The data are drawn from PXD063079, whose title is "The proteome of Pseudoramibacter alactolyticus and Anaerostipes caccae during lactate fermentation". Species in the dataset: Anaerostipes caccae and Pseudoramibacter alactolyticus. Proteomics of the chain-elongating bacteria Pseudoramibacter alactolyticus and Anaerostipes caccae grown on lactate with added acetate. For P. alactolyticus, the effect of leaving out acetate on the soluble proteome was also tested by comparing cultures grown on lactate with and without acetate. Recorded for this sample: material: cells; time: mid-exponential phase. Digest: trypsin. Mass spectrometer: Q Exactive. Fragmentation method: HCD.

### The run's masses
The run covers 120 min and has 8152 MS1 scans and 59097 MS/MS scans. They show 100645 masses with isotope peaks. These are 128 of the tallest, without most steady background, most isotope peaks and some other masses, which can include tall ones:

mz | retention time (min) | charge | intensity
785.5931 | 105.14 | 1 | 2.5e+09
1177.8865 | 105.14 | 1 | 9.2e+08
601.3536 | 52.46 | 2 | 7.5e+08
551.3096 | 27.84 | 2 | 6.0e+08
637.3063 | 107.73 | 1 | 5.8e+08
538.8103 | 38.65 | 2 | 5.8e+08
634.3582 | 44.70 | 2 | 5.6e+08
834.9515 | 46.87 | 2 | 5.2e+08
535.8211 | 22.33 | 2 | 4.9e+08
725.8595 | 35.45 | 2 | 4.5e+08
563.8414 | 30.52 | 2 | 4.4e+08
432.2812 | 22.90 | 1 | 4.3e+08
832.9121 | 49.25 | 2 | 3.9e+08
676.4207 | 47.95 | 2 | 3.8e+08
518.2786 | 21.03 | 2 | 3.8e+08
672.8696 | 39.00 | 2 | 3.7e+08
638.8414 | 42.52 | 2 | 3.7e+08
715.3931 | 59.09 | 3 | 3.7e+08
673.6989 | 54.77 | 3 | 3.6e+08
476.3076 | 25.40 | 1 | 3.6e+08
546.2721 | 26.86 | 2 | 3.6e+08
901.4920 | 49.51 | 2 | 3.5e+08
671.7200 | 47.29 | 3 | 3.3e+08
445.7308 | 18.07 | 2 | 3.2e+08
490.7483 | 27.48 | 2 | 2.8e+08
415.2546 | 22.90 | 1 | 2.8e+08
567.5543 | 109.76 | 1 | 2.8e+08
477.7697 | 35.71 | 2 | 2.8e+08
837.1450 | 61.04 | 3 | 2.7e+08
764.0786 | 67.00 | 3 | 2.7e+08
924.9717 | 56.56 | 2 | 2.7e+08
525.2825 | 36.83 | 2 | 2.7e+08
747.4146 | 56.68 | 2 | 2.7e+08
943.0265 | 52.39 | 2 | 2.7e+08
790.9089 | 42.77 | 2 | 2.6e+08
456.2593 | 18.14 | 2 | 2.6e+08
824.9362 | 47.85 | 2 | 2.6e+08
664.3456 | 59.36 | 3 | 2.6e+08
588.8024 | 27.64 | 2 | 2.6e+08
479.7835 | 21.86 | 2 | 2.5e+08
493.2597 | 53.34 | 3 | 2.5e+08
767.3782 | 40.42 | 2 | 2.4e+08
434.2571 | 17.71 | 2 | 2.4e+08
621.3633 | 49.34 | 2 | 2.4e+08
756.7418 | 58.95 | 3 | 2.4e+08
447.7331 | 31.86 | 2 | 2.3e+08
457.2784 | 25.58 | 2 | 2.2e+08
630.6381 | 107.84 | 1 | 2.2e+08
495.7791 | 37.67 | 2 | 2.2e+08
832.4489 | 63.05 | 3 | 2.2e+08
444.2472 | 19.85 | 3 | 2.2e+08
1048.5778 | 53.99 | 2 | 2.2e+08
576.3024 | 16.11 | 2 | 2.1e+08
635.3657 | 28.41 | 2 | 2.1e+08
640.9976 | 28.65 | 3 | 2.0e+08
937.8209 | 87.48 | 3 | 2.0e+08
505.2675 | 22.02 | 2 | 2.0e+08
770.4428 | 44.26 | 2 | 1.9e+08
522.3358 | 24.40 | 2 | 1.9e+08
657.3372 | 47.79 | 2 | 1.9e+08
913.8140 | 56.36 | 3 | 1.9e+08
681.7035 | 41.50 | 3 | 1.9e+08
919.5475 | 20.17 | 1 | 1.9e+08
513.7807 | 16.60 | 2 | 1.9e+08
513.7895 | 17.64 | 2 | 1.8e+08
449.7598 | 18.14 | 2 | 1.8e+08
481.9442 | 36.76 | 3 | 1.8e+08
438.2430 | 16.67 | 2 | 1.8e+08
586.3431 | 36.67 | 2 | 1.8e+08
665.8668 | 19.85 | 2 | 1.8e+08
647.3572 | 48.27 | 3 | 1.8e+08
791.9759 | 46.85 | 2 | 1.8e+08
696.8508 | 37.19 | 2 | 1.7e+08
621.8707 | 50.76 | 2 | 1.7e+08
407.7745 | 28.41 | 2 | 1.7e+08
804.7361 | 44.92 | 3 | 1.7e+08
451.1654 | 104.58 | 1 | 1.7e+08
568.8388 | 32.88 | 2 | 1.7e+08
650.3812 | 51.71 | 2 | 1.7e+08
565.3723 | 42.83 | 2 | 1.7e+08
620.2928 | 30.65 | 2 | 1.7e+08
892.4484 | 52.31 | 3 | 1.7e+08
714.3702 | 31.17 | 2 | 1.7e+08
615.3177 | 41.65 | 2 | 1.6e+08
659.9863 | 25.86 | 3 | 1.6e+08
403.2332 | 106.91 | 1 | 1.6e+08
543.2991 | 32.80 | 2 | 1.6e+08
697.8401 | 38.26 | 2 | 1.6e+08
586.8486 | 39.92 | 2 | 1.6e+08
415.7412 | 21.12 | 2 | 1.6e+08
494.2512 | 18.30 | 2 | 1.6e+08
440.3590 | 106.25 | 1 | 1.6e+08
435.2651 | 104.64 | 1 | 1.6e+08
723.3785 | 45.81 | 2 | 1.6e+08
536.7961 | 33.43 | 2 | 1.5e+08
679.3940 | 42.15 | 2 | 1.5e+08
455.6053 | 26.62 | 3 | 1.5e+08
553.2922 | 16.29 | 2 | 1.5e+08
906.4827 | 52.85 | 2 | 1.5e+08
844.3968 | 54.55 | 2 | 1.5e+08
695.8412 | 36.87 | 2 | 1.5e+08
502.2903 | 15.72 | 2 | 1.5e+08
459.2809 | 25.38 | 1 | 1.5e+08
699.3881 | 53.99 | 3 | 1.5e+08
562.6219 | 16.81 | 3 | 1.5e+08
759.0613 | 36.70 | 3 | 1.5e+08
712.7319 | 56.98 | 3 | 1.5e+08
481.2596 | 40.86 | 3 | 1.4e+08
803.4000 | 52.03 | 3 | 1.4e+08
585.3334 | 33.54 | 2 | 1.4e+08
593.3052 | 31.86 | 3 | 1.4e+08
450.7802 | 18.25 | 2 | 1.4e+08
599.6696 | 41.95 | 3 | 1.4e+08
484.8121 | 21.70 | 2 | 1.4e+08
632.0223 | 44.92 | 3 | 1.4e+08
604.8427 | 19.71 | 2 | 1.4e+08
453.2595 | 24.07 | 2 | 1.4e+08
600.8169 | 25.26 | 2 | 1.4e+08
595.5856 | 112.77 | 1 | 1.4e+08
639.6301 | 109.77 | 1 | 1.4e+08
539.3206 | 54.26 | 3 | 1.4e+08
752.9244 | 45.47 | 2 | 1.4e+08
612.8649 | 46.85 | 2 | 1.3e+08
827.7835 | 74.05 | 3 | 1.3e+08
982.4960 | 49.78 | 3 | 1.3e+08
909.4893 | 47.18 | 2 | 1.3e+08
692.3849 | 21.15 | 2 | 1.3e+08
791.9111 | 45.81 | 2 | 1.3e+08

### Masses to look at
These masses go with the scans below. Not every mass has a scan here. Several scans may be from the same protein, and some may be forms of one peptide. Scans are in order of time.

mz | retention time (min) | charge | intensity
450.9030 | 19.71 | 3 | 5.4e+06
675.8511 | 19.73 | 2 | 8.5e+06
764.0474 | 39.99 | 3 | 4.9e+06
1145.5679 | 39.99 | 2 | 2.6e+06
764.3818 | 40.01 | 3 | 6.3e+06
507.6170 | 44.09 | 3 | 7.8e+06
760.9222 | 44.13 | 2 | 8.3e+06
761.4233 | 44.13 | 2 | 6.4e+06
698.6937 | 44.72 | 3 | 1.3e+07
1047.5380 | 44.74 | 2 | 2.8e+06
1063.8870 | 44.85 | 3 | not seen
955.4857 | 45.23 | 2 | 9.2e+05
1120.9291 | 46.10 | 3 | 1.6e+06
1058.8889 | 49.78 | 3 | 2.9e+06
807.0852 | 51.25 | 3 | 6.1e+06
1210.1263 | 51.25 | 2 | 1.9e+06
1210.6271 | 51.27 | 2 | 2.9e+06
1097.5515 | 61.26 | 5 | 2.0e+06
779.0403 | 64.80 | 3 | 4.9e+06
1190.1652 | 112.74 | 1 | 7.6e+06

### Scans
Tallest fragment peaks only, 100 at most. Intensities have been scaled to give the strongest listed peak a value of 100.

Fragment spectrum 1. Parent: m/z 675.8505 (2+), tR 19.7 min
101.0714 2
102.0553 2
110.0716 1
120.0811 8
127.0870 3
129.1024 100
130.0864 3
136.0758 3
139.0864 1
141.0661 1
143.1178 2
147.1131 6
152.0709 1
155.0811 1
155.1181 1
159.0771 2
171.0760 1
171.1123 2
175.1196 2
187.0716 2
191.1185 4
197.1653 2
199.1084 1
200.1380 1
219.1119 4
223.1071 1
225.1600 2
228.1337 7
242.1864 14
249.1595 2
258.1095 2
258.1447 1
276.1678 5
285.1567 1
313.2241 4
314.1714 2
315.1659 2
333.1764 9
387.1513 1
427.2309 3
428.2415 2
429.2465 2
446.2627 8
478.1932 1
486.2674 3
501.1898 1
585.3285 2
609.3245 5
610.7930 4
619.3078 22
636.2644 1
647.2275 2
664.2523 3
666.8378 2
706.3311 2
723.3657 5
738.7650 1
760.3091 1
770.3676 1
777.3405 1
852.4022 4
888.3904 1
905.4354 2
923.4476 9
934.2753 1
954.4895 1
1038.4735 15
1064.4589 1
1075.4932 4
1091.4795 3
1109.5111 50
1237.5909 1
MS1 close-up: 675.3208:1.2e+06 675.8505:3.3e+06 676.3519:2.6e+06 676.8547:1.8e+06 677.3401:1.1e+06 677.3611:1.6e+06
Putative peptide: LKADAENYLGEK (confidence 99%)
Assigned peaks: 147.1131: y1, 333.1764: y3, 446.2627: y4, 609.3245: y5, 723.3657: y6, 852.4022: y7, 923.4476: y8, 1038.4735: y9, 1109.5111: y10, 619.3078: y11++, 242.1864: b2, 313.2241: b3, 905.4354: b8, 129.1024: y1-H2O, 130.0864: y1-NH3, 258.1447: y2-H2O, 315.1659: y3-H2O, 610.7930: y11-NH3++, 225.1600: b2-NH3, 666.8378: parent-H2O++, 143.1178: int(LG-CO), 159.0771: int(AD-CO), 171.1123: int(LG), 187.0716: int(AD), 200.1380: int(KA), 258.1095: int(ADA), 387.1513: int(ADAE), 478.1932: int(AENY), 102.0553: E immonium, 136.0758: Y immonium

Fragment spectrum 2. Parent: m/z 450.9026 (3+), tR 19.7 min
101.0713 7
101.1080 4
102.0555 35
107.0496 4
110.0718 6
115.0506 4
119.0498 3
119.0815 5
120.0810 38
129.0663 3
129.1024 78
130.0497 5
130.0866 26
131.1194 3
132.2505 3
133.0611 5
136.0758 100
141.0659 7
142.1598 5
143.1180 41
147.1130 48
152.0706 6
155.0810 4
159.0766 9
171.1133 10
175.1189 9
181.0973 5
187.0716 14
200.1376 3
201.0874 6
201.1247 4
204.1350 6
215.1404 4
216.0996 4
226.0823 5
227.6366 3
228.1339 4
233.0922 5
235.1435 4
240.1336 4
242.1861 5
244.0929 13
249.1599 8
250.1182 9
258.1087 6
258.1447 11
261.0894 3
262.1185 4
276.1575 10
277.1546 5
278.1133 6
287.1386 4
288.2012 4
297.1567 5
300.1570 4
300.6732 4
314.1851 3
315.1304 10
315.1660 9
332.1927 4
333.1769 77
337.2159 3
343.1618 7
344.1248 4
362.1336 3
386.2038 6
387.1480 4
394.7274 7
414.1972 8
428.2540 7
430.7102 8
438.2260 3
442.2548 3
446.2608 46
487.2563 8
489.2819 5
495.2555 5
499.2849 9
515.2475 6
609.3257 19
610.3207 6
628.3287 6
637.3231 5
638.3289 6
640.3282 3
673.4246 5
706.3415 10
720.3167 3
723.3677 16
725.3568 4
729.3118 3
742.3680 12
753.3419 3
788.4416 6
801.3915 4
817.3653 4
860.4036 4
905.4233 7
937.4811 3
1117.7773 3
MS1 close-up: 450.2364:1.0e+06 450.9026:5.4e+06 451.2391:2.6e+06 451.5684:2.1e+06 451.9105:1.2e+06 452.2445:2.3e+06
Same neutral mass as scan 1, in a different charge state and at about the same time. Shared peaks include scan 1's b2, b8, y1, y3, y4, y5 and y6.
Putative peptide: LKADAENYLGEK (confidence 99%)
Assigned peaks: 147.1130: y1, 276.1575: y2, 333.1769: y3, 446.2608: y4, 609.3257: y5, 723.3677: y6, 242.1861: b2, 428.2540: b4, 499.2849: b5, 628.3287: b6, 742.3680: b7, 905.4233: b8, 129.1024: y1-H2O, 130.0866: y1-NH3, 258.1447: y2-H2O, 315.1660: y3-H2O, 706.3415: y6-NH3, 610.3207: b6-H2O, 725.3568: b7-NH3, 143.1180: int(LG-CO), 159.0766: int(AD-CO), 171.1133: int(LG), 187.0716: int(AD), 200.1376: int(KA), 201.0874: int(AE), 216.0996: int(EN-CO), 226.0823: int(EN-H2O), 244.0929: int(EN), 249.1599: int(YL-CO), 250.1182: int(NY-CO), 258.1087: int(ADA), 277.1546: int(YL), 278.1133: int(NY), 300.1570: int(LGE), 315.1304: int(AEN), 386.2038: int(KADA), 387.1480: int(ADAE), 101.1080: K immonium, 102.0555: E immonium, 136.0758: Y immonium

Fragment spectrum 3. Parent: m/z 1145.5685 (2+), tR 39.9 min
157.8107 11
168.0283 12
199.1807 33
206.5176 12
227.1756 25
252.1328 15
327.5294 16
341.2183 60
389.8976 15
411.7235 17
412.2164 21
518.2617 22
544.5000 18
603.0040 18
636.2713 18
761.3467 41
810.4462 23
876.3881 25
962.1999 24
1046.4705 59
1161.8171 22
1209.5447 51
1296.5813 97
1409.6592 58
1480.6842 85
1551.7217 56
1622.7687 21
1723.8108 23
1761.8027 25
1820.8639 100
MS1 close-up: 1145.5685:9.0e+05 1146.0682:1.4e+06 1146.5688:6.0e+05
Putative peptide: IINEPTAAALSYGLDNENEQK (confidence 99%)
Assigned peaks: 518.2617: y4, 761.3467: y6, 1046.4705: y9, 1209.5447: y10, 1296.5813: y11, 1409.6592: y12, 1480.6842: y13, 1551.7217: y14, 1622.7687: y15, 1723.8108: y16, 1820.8639: y17, 227.1756: b2, 341.2183: b3, 810.4462: b8, 199.1807: a2, 412.2164: int(PTAAA)

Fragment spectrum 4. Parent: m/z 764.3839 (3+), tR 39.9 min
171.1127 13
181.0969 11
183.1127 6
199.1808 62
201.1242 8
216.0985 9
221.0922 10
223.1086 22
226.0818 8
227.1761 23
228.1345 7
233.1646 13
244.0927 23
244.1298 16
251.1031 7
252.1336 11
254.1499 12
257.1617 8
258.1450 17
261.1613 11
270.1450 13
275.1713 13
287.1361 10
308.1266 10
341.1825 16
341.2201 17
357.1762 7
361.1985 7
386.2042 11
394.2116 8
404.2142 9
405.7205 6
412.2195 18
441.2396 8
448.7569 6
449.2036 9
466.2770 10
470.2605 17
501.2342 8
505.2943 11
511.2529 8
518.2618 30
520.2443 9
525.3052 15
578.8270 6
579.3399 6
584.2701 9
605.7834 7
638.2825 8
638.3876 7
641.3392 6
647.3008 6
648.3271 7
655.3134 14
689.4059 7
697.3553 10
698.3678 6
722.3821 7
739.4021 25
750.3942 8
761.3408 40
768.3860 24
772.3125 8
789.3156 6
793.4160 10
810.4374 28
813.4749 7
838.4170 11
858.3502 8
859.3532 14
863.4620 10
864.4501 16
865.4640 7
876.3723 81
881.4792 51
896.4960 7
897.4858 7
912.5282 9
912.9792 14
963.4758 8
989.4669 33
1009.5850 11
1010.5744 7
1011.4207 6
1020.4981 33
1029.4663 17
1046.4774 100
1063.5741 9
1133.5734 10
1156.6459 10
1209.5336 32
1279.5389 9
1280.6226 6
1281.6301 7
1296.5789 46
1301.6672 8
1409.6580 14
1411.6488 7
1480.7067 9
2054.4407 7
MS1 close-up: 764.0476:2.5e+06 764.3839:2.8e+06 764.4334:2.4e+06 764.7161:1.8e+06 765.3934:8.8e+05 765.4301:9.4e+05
Putative peptide: IINEPTAAALSYGLDNENEQK via the M+1 peak (confidence 99%)
Assigned peaks: 275.1713: y2, 404.2142: y3, 518.2618: y4, 647.3008: y5, 761.3408: y6, 876.3723: y7, 989.4669: y8, 1046.4774: y9, 1209.5336: y10, 1296.5789: y11, 1409.6580: y12, 1480.7067: y13, 227.1761: b2, 341.2201: b3, 470.2605: b4, 739.4021: b7, 810.4374: b8, 881.4792: b9, 1301.6672: b13, 257.1617: y2-H2O, 258.1450: y2-NH3, 386.2042: y3-H2O, 501.2342: y4-NH3, 858.3502: y7-H2O, 859.3532: y7-NH3, 1029.4663: y9-NH3, 1279.5389: y11-NH3, 722.3821: b7-NH3, 793.4160: b8-NH3, 863.4620: b9-H2O, 864.4501: b9-NH3, 1063.5741: b11-H2O, 199.1808: a2, 171.1127: int(GL), 183.1127: int(LS-H2O), 201.1242: int(LS), 216.0985: int(NE-CO), 221.0922: int(YG), 223.1086: int(SY-CO), 226.0818: int(NE-H2O), 228.1345: int(IN), 244.0927: int(NE), 244.1298: int(TAA), 251.1031: int(SY), 252.1336: int(PTA-H2O), 270.1450: int(PTA), 308.1266: int(SYG), 341.1825: int(PTAA), 357.1762: int(INE), 412.2195: int(PTAAA), 449.2036: int(YGLD), 525.3052: int(PTAAAL)

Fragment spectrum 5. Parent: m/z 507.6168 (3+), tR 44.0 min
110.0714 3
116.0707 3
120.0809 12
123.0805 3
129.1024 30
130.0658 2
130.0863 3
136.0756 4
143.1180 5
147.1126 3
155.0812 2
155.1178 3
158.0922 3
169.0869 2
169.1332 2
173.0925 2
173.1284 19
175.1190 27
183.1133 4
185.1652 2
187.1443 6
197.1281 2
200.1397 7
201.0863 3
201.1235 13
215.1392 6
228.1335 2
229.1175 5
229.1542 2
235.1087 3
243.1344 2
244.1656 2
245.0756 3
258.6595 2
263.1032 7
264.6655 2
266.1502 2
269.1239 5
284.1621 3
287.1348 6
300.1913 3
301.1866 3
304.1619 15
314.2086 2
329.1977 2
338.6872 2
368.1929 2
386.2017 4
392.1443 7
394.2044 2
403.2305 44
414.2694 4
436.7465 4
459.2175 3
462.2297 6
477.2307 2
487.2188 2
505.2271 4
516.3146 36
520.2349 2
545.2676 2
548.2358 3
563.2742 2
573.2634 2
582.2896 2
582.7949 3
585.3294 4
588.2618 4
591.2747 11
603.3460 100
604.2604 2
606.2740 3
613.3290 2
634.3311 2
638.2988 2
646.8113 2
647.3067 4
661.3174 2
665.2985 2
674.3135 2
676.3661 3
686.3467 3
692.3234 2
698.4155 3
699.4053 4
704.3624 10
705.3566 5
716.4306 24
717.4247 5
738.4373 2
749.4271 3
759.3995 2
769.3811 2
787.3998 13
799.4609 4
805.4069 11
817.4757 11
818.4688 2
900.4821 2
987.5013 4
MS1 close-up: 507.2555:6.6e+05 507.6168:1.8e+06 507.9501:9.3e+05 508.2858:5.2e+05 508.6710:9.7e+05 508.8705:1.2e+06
Putative peptide: AKFDELTLSLVER (confidence 98%)
Assigned peaks: 175.1190: y1, 304.1619: y2, 403.2305: y3, 516.3146: y4, 258.6595: y4++, 603.3460: y5, 716.4306: y6, 817.4757: y7, 200.1397: b2, 591.2747: b5, 704.3624: b6, 805.4069: b7, 158.0922: y1-NH3, 287.1348: y2-NH3, 386.2017: y3-NH3, 698.4155: y6-H2O, 699.4053: y6-NH3, 799.4609: y7-H2O, 183.1133: b2-NH3, 329.1977: b3-H2O, 573.2634: b5-H2O, 686.3467: b6-H2O, 787.3998: b7-H2O, 394.2044: b7-H2O++, 900.4821: b8-H2O, 676.3661: a6, 173.1284: int(LS-CO), 187.1443: int(LT-CO), 197.1281: int(LT-H2O), 201.1235: int(LS), 215.1392: int(LT), 229.1175: int(VE), 235.1087: int(FD-CO), 243.1344: int(EL), 245.0756: int(DE), 263.1032: int(FD), 300.1913: int(SLV), 314.2086: int(LSL), 392.1443: int(FDE), 505.2271: int(FDEL), 120.0809: F immonium

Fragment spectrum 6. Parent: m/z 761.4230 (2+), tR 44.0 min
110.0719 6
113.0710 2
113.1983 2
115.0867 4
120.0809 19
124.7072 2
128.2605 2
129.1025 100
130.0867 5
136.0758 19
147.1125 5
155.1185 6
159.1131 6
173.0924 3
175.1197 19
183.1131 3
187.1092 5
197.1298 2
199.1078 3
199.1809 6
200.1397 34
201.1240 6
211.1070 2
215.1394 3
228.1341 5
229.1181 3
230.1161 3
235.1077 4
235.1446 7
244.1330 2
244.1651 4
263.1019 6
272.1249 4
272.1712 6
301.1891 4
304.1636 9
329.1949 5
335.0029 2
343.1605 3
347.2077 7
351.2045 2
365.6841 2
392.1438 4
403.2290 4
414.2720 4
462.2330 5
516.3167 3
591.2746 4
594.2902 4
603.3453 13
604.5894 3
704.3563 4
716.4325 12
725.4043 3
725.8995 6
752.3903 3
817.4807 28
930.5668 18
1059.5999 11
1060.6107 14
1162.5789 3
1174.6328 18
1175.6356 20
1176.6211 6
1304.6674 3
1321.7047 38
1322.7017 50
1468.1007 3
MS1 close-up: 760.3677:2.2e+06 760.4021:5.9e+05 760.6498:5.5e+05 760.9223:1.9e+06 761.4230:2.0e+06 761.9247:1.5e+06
Putative peptide: AKFDELTLSLVER via the M+1 peak (confidence 99%)
Assigned peaks: 175.1197: y1, 304.1636: y2, 403.2290: y3, 516.3167: y4, 603.3453: y5, 716.4325: y6, 817.4807: y7, 930.5668: y8, 1059.5999: y9, 1174.6328: y10, 1321.7047: y11, 725.4043: y12++, 200.1397: b2, 347.2077: b3, 462.2330: b4, 591.2746: b5, 704.3563: b6, 1304.6674: y11-NH3, 183.1131: b2-NH3, 329.1949: b3-H2O, 197.1298: int(LT-H2O), 201.1240: int(LS), 211.1070: int(VE-H2O), 215.1394: int(LT), 229.1181: int(VE), 235.1077: int(FD-CO), 263.1019: int(FD), 392.1438: int(FDE), 120.0809: F immonium, 725.8995: y12++ isotope, 1060.6107: y9 isotope, 1175.6356: y10 isotope, 1322.7017: y11 isotope

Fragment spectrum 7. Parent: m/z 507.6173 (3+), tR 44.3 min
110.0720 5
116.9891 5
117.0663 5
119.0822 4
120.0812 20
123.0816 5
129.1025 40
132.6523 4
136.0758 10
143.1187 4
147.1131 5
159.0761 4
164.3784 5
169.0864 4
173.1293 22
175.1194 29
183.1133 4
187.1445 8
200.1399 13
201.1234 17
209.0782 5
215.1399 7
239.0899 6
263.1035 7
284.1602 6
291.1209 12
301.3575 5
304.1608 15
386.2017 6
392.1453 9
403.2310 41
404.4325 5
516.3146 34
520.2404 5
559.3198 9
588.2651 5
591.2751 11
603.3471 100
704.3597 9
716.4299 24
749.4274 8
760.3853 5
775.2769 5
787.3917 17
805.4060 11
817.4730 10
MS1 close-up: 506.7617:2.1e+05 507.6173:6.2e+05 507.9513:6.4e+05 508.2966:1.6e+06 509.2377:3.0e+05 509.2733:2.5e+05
The same precursor as scan 5 and at about the same time. Recurring here: scan 5's b7, y1, y2, y3, y4, y5, y6 and y7.
Putative peptide: AKFDELTLSLVER (confidence 99%)
Assigned peaks: 175.1194: y1, 304.1608: y2, 403.2310: y3, 516.3146: y4, 603.3471: y5, 716.4299: y6, 817.4730: y7, 200.1399: b2, 591.2751: b5, 704.3597: b6, 805.4060: b7, 386.2017: y3-NH3, 183.1133: b2-NH3, 787.3917: b7-H2O, 173.1293: int(LS-CO), 187.1445: int(LT-CO), 201.1234: int(LS), 215.1399: int(LT), 263.1035: int(FD), 392.1453: int(FDE), 520.2404: int(KFDE), 120.0812: F immonium

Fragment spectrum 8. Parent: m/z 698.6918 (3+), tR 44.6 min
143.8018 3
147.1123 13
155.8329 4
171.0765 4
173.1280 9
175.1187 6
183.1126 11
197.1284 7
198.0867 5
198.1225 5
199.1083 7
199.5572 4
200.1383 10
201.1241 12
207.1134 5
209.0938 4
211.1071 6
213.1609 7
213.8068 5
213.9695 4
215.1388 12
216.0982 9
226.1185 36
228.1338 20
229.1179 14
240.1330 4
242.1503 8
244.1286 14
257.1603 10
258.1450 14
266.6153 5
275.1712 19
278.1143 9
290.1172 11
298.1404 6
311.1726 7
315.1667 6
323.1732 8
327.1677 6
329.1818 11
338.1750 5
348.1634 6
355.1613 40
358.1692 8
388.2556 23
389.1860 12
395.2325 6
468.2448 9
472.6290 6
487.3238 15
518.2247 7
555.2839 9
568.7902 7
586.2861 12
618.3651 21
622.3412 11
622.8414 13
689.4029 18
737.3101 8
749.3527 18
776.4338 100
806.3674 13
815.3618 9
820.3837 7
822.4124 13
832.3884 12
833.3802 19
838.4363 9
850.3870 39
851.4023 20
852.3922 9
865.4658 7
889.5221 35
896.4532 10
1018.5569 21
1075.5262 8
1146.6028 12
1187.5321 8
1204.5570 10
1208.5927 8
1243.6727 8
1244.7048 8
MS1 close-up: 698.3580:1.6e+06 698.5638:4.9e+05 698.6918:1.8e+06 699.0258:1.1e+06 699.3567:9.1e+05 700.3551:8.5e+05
Putative peptide: IDDKNYTPQEISAMVLQK via the M+1 peak (confidence 99%)
Assigned peaks: 147.1123: y1, 275.1712: y2, 388.2556: y3, 487.3238: y4, 618.3651: y5, 689.4029: y6, 776.4338: y7, 889.5221: y8, 1018.5569: y9, 1146.6028: y10, 1243.6727: y11, 622.3412: y11++, 229.1179: b2, 586.2861: b5, 749.3527: b6, 850.3870: b7, 1075.5262: b9, 1204.5570: b10, 257.1603: y2-H2O, 258.1450: y2-NH3, 211.1071: b2-H2O, 832.3884: b7-H2O, 833.3802: b7-NH3, 1187.5321: b10-NH3, 201.1241: a2, 198.1225: int(PQ-CO), 199.1083: int(TP), 213.1609: int(VL), 226.1185: int(PQ), 242.1503: int(LQ), 244.1286: int(DK), 278.1143: int(NY), 290.1172: int(SAM), 327.1677: int(TPQ), 355.1613: int(PQE), 389.1860: int(SAMV), 468.2448: int(PQEI), 622.8414: y11++ isotope

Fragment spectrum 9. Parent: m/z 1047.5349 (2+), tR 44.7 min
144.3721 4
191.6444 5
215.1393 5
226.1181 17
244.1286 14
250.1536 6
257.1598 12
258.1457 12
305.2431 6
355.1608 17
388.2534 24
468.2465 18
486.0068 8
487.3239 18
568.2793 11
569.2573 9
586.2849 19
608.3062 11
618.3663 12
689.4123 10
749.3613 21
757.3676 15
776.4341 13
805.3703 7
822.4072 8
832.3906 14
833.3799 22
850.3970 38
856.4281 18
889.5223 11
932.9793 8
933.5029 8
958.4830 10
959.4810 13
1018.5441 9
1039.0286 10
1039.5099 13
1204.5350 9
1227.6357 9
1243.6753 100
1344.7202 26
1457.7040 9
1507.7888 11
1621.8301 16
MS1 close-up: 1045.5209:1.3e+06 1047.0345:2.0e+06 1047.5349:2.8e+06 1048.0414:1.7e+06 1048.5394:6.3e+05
Putative peptide: IDDKNYTPQEISAMVLQK via the M+1 peak (confidence 99%)
Assigned peaks: 388.2534: y3, 487.3239: y4, 618.3663: y5, 689.4123: y6, 776.4341: y7, 889.5223: y8, 1243.6753: y11, 1344.7202: y12, 1507.7888: y13, 1621.8301: y14, 932.9793: y16++, 586.2849: b5, 850.3970: b7, 1204.5350: b10, 257.1598: y2-H2O, 258.1457: y2-NH3, 568.2793: b5-H2O, 569.2573: b5-NH3, 832.3906: b7-H2O, 833.3799: b7-NH3, 1457.7040: b13-H2O, 822.4072: a7, 226.1181: int(PQ), 244.1286: int(DK), 355.1608: int(PQE), 468.2465: int(PQEI)

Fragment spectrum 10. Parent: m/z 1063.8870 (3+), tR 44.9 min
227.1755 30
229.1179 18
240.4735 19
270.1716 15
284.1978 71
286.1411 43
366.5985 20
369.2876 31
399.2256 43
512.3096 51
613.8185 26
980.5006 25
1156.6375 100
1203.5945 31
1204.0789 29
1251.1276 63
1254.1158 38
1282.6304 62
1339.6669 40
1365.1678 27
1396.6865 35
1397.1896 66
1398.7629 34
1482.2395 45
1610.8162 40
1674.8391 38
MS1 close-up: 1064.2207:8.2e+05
Putative peptide: IIGIDLGTTNSC[Carbamidomethyl]VAVM[Oxidation]EGGKPTVITNAEGVR via the M+1 peak (confidence 90%)
Assigned peaks: 1156.6375: y11, 1398.7629: y14, 1674.8391: y16, 1203.5945: y23++, 1254.1158: y24++, 1282.6304: y25++, 1396.6865: y27++, 227.1755: b2, 284.1978: b3, 512.3096: b5, 229.1179: int(ID), 286.1411: int(GID), 399.2256: int(IGID), 1397.1896: y27++ isotope

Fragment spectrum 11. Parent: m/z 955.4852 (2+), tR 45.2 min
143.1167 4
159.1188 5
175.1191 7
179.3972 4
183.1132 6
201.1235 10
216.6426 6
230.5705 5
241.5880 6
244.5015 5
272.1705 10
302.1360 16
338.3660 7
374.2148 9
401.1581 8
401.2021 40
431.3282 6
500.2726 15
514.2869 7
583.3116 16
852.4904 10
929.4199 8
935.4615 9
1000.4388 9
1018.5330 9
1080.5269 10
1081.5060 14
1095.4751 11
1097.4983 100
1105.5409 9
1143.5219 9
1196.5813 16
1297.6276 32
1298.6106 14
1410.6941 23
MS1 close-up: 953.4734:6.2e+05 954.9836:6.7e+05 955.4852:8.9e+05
Putative peptide: no reliable match

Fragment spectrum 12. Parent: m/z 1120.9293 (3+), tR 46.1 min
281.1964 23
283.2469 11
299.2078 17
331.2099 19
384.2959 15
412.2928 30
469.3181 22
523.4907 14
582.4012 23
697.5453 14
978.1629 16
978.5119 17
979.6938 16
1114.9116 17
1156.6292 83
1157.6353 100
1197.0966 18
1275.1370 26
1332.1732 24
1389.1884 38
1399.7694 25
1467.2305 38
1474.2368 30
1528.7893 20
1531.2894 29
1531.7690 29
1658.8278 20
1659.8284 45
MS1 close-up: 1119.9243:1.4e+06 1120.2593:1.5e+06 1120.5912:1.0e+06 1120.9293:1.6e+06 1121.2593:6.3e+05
Putative peptide: GKIIGIDLGTTNSC[Carbamidomethyl]VAVMEGGKPTVITN[Deamidated]AEGVR via the M+2 peak (confidence 85%) or another sequence or form (confidence 15%)
Assigned peaks: 331.2099: y3, 1157.6353: y11, 1399.7694: y14, 1528.7893: y15, 1659.8284: y16, 1275.1370: y25++, 1389.1884: y27++, 1474.2368: y29++, 299.2078: b3, 412.2928: b4, 469.3181: b5, 582.4012: b6, 281.1964: b3-H2O

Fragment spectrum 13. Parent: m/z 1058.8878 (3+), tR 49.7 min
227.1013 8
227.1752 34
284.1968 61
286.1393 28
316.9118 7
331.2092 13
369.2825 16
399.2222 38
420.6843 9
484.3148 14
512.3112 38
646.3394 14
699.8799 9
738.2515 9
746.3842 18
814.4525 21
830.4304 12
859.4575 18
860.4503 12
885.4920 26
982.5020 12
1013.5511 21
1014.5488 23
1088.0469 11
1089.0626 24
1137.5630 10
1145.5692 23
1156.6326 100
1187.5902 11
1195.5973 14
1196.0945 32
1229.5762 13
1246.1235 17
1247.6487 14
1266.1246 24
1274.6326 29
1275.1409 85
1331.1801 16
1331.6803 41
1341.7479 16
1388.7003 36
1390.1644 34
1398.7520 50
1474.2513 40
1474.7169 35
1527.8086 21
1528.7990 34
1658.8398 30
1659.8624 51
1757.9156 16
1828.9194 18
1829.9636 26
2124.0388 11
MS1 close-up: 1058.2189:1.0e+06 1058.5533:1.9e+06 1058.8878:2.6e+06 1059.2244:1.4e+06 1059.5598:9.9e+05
Putative peptide: IIGIDLGTTNSC[Carbamidomethyl]VAVMEGGKPTVITNAEGVR via the M+2 peak (confidence 98%)
Assigned peaks: 331.2092: y3, 746.3842: y7, 859.4575: y8, 1156.6326: y11, 1341.7479: y13, 1398.7520: y14, 699.8799: y14++, 1527.8086: y15, 1658.8398: y16, 1757.9156: y17, 1088.0469: y21++, 1195.5973: y23++, 1246.1235: y24++, 1274.6326: y25++, 1331.1801: y26++, 1388.7003: y27++, 227.1752: b2, 284.1968: b3, 512.3112: b5, 1266.1246: y25-NH3++, 484.3148: a5, 286.1393: int(GID), 399.2222: int(IGID), 1196.0945: y23++ isotope, 1275.1409: y25++ isotope, 1331.6803: y26++ isotope, 1528.7990: y15 isotope

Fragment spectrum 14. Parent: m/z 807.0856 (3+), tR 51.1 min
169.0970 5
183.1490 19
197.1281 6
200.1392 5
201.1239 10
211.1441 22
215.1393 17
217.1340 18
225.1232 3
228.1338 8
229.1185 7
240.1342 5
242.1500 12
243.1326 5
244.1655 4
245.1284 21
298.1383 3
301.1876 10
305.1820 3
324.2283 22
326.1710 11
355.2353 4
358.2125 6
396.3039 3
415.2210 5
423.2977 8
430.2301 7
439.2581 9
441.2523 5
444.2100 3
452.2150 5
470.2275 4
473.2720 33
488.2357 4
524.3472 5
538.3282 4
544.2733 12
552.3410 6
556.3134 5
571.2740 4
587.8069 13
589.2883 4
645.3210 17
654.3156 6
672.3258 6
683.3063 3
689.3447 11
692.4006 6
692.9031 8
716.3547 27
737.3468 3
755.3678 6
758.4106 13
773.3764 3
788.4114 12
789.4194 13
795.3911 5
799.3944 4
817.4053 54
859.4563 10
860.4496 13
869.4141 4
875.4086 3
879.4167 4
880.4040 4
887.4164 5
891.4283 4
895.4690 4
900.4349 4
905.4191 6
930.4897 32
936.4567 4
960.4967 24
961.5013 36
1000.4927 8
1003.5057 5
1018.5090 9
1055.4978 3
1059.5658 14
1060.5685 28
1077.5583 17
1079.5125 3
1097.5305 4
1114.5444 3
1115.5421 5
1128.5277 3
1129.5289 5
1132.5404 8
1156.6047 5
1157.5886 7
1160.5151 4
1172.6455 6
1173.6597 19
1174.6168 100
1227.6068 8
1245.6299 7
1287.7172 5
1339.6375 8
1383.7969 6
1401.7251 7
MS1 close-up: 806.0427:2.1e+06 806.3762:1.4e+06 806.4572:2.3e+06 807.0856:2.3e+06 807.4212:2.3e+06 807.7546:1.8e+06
Putative peptide: ELSSATTTNINLPFITATNEGPK (confidence 99%)
Assigned peaks: 244.1655: y2, 301.1876: y3, 430.2301: y4, 544.2733: y5, 645.3210: y6, 716.3547: y7, 817.4053: y8, 930.4897: y9, 1077.5583: y10, 1174.6168: y11, 587.8069: y11++, 1287.7172: y12, 1401.7251: y13, 243.1326: b2, 488.2357: b5, 589.2883: b6, 905.4191: b9, 1018.5090: b10, 1132.5404: b11, 1245.6299: b12, 799.3944: y8-H2O, 1059.5658: y10-H2O, 1156.6047: y11-H2O, 1157.5886: y11-NH3, 225.1232: b2-H2O, 470.2275: b5-H2O, 571.2740: b6-H2O, 672.3258: b7-H2O, 773.3764: b8-H2O, 887.4164: b9-H2O, 1000.4927: b10-H2O, 1114.5444: b11-H2O, 1227.6068: b12-H2O, 215.1393: a2, 183.1490: int(LP-CO), 200.1392: int(NI-CO), 201.1239: int(LS), 211.1441: int(LP), 217.1340: int(PF-CO), 228.1338: int(NI), 245.1284: int(PF), 358.2125: int(LPF)
Probably mixed in: DIPILVTAVTDPAASK/2 at m/z 805.96, with 229.1185: b2, 305.1820: y3, 326.1710: b3, 439.2581: b4, 473.2720: y5, 552.3410: b5, 689.3447: y7, 788.4114: y8, 859.4563: y9, 960.4967: y10, 1172.6455: y12

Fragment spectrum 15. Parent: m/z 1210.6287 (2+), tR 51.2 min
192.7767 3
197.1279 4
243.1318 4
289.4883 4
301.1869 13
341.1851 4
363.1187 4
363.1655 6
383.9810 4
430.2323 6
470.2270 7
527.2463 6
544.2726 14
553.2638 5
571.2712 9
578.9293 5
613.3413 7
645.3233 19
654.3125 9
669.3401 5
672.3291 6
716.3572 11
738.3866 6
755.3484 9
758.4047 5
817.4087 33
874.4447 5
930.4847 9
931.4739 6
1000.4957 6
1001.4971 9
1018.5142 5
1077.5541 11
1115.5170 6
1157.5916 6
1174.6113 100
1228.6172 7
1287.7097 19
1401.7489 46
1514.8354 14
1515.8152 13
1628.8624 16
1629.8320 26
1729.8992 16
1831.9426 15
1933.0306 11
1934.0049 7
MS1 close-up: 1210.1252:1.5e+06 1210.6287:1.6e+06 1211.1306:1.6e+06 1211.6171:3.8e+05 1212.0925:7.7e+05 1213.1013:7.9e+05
Putative peptide: ELSSATTTNINLPFITATNEGPK via the M+1 peak (confidence 99%)
Assigned peaks: 301.1869: y3, 430.2323: y4, 544.2726: y5, 645.3233: y6, 716.3572: y7, 817.4087: y8, 930.4847: y9, 1077.5541: y10, 1174.6113: y11, 1287.7097: y12, 1401.7489: y13, 1514.8354: y14, 1628.8624: y15, 1729.8992: y16, 243.1318: b2, 1018.5142: b10, 527.2463: y5-NH3, 1157.5916: y11-NH3, 470.2270: b5-H2O, 571.2712: b6-H2O, 672.3291: b7-H2O, 1000.4957: b10-H2O, 1001.4971: b10-NH3, 1115.5170: b11-NH3, 1228.6172: b12-NH3

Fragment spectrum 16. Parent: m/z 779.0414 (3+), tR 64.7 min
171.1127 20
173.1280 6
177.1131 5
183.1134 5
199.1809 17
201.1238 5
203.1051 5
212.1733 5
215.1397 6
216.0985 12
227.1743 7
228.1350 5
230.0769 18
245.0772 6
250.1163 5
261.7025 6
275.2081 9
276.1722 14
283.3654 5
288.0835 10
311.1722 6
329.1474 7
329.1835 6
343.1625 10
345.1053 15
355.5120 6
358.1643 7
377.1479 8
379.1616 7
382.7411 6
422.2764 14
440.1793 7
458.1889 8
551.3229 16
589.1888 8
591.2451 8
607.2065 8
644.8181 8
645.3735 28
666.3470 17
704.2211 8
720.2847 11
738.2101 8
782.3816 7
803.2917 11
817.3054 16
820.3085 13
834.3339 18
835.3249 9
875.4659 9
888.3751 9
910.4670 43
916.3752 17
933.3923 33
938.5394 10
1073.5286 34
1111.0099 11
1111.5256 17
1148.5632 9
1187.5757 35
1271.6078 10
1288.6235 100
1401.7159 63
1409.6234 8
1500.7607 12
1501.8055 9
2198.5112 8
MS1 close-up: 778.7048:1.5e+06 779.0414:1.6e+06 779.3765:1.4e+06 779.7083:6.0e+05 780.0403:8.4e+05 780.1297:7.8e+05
Putative peptide: LGGDDFDNVITNYMLDEFKK via the M+1 peak (confidence 99%)
Assigned peaks: 275.2081: y2, 422.2764: y3, 551.3229: y4, 666.3470: y5, 910.4670: y7, 1073.5286: y8, 1187.5757: y9, 1288.6235: y10, 644.8181: y10++, 1401.7159: y11, 1500.7607: y12, 1111.0099: y19++, 171.1127: b2, 228.1350: b3, 343.1625: b4, 458.1889: b5, 720.2847: b7, 834.3339: b8, 933.3923: b9, 1271.6078: y10-NH3, 440.1793: b5-H2O, 817.3054: b8-NH3, 916.3752: b9-NH3, 215.1397: int(IT), 216.0985: int(TN), 230.0769: int(DN), 245.0772: int(DE), 276.1722: int(FK), 288.0835: int(GDD), 311.1722: int(ITN-H2O), 329.1474: int(DNV), 329.1835: int(ITN), 345.1053: int(GGDD), 358.1643: int(LDE), 377.1479: int(FDN), 379.1616: int(TNY)

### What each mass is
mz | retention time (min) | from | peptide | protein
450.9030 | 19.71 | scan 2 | LKADAENYLGEK | dnaK
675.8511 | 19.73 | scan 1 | LKADAENYLGEK | dnaK
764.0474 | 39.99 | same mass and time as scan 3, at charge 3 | IINEPTAAALSYGLDNENEQK | dnaK
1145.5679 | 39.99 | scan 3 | IINEPTAAALSYGLDNENEQK | dnaK
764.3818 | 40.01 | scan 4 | IINEPTAAALSYGLDNENEQK via the M+1 peak | dnaK
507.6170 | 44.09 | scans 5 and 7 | AKFDELTLSLVER | dnaK
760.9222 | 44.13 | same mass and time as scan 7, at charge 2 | AKFDELTLSLVER | dnaK
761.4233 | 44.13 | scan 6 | AKFDELTLSLVER via the M+1 peak | dnaK
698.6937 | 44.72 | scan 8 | IDDKNYTPQEISAMVLQK via the M+1 peak | dnaK
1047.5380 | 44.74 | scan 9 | IDDKNYTPQEISAMVLQK via the M+1 peak | dnaK
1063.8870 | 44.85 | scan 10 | IIGIDLGTTNSC[Carbamidomethyl]VAVM[Oxidation]EGGKPTVITNAEGVR via the M+1 peak | dnaK
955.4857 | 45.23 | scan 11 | unknown | -
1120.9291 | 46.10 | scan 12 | GKIIGIDLGTTNSC[Carbamidomethyl]VAVMEGGKPTVITN[Deamidated]AEGVR via the M+2 peak | dnaK
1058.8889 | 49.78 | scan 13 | IIGIDLGTTNSC[Carbamidomethyl]VAVMEGGKPTVITNAEGVR via the M+2 peak | dnaK
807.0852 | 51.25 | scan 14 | ELSSATTTNINLPFITATNEGPK | dnaK
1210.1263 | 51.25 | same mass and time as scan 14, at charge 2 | ELSSATTTNINLPFITATNEGPK | dnaK
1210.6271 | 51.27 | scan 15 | ELSSATTTNINLPFITATNEGPK via the M+1 peak | dnaK
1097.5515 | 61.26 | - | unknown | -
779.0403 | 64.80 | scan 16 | LGGDDFDNVITNYMLDEFKK via the M+1 peak | dnaK
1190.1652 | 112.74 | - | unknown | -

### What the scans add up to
- Scans 1, 2, 3, 4, 5, 6, 7, 8, 9, 10, 12, 13, 14, 15 and 16: 8 peptides of Chaperone protein DnaK (dnaK, B0ME07, Anaerostipes caccae). These scans cover residues 2-34, 81-110, 144-164, 198-217, 243-265 and 274-286 of its 619 residues.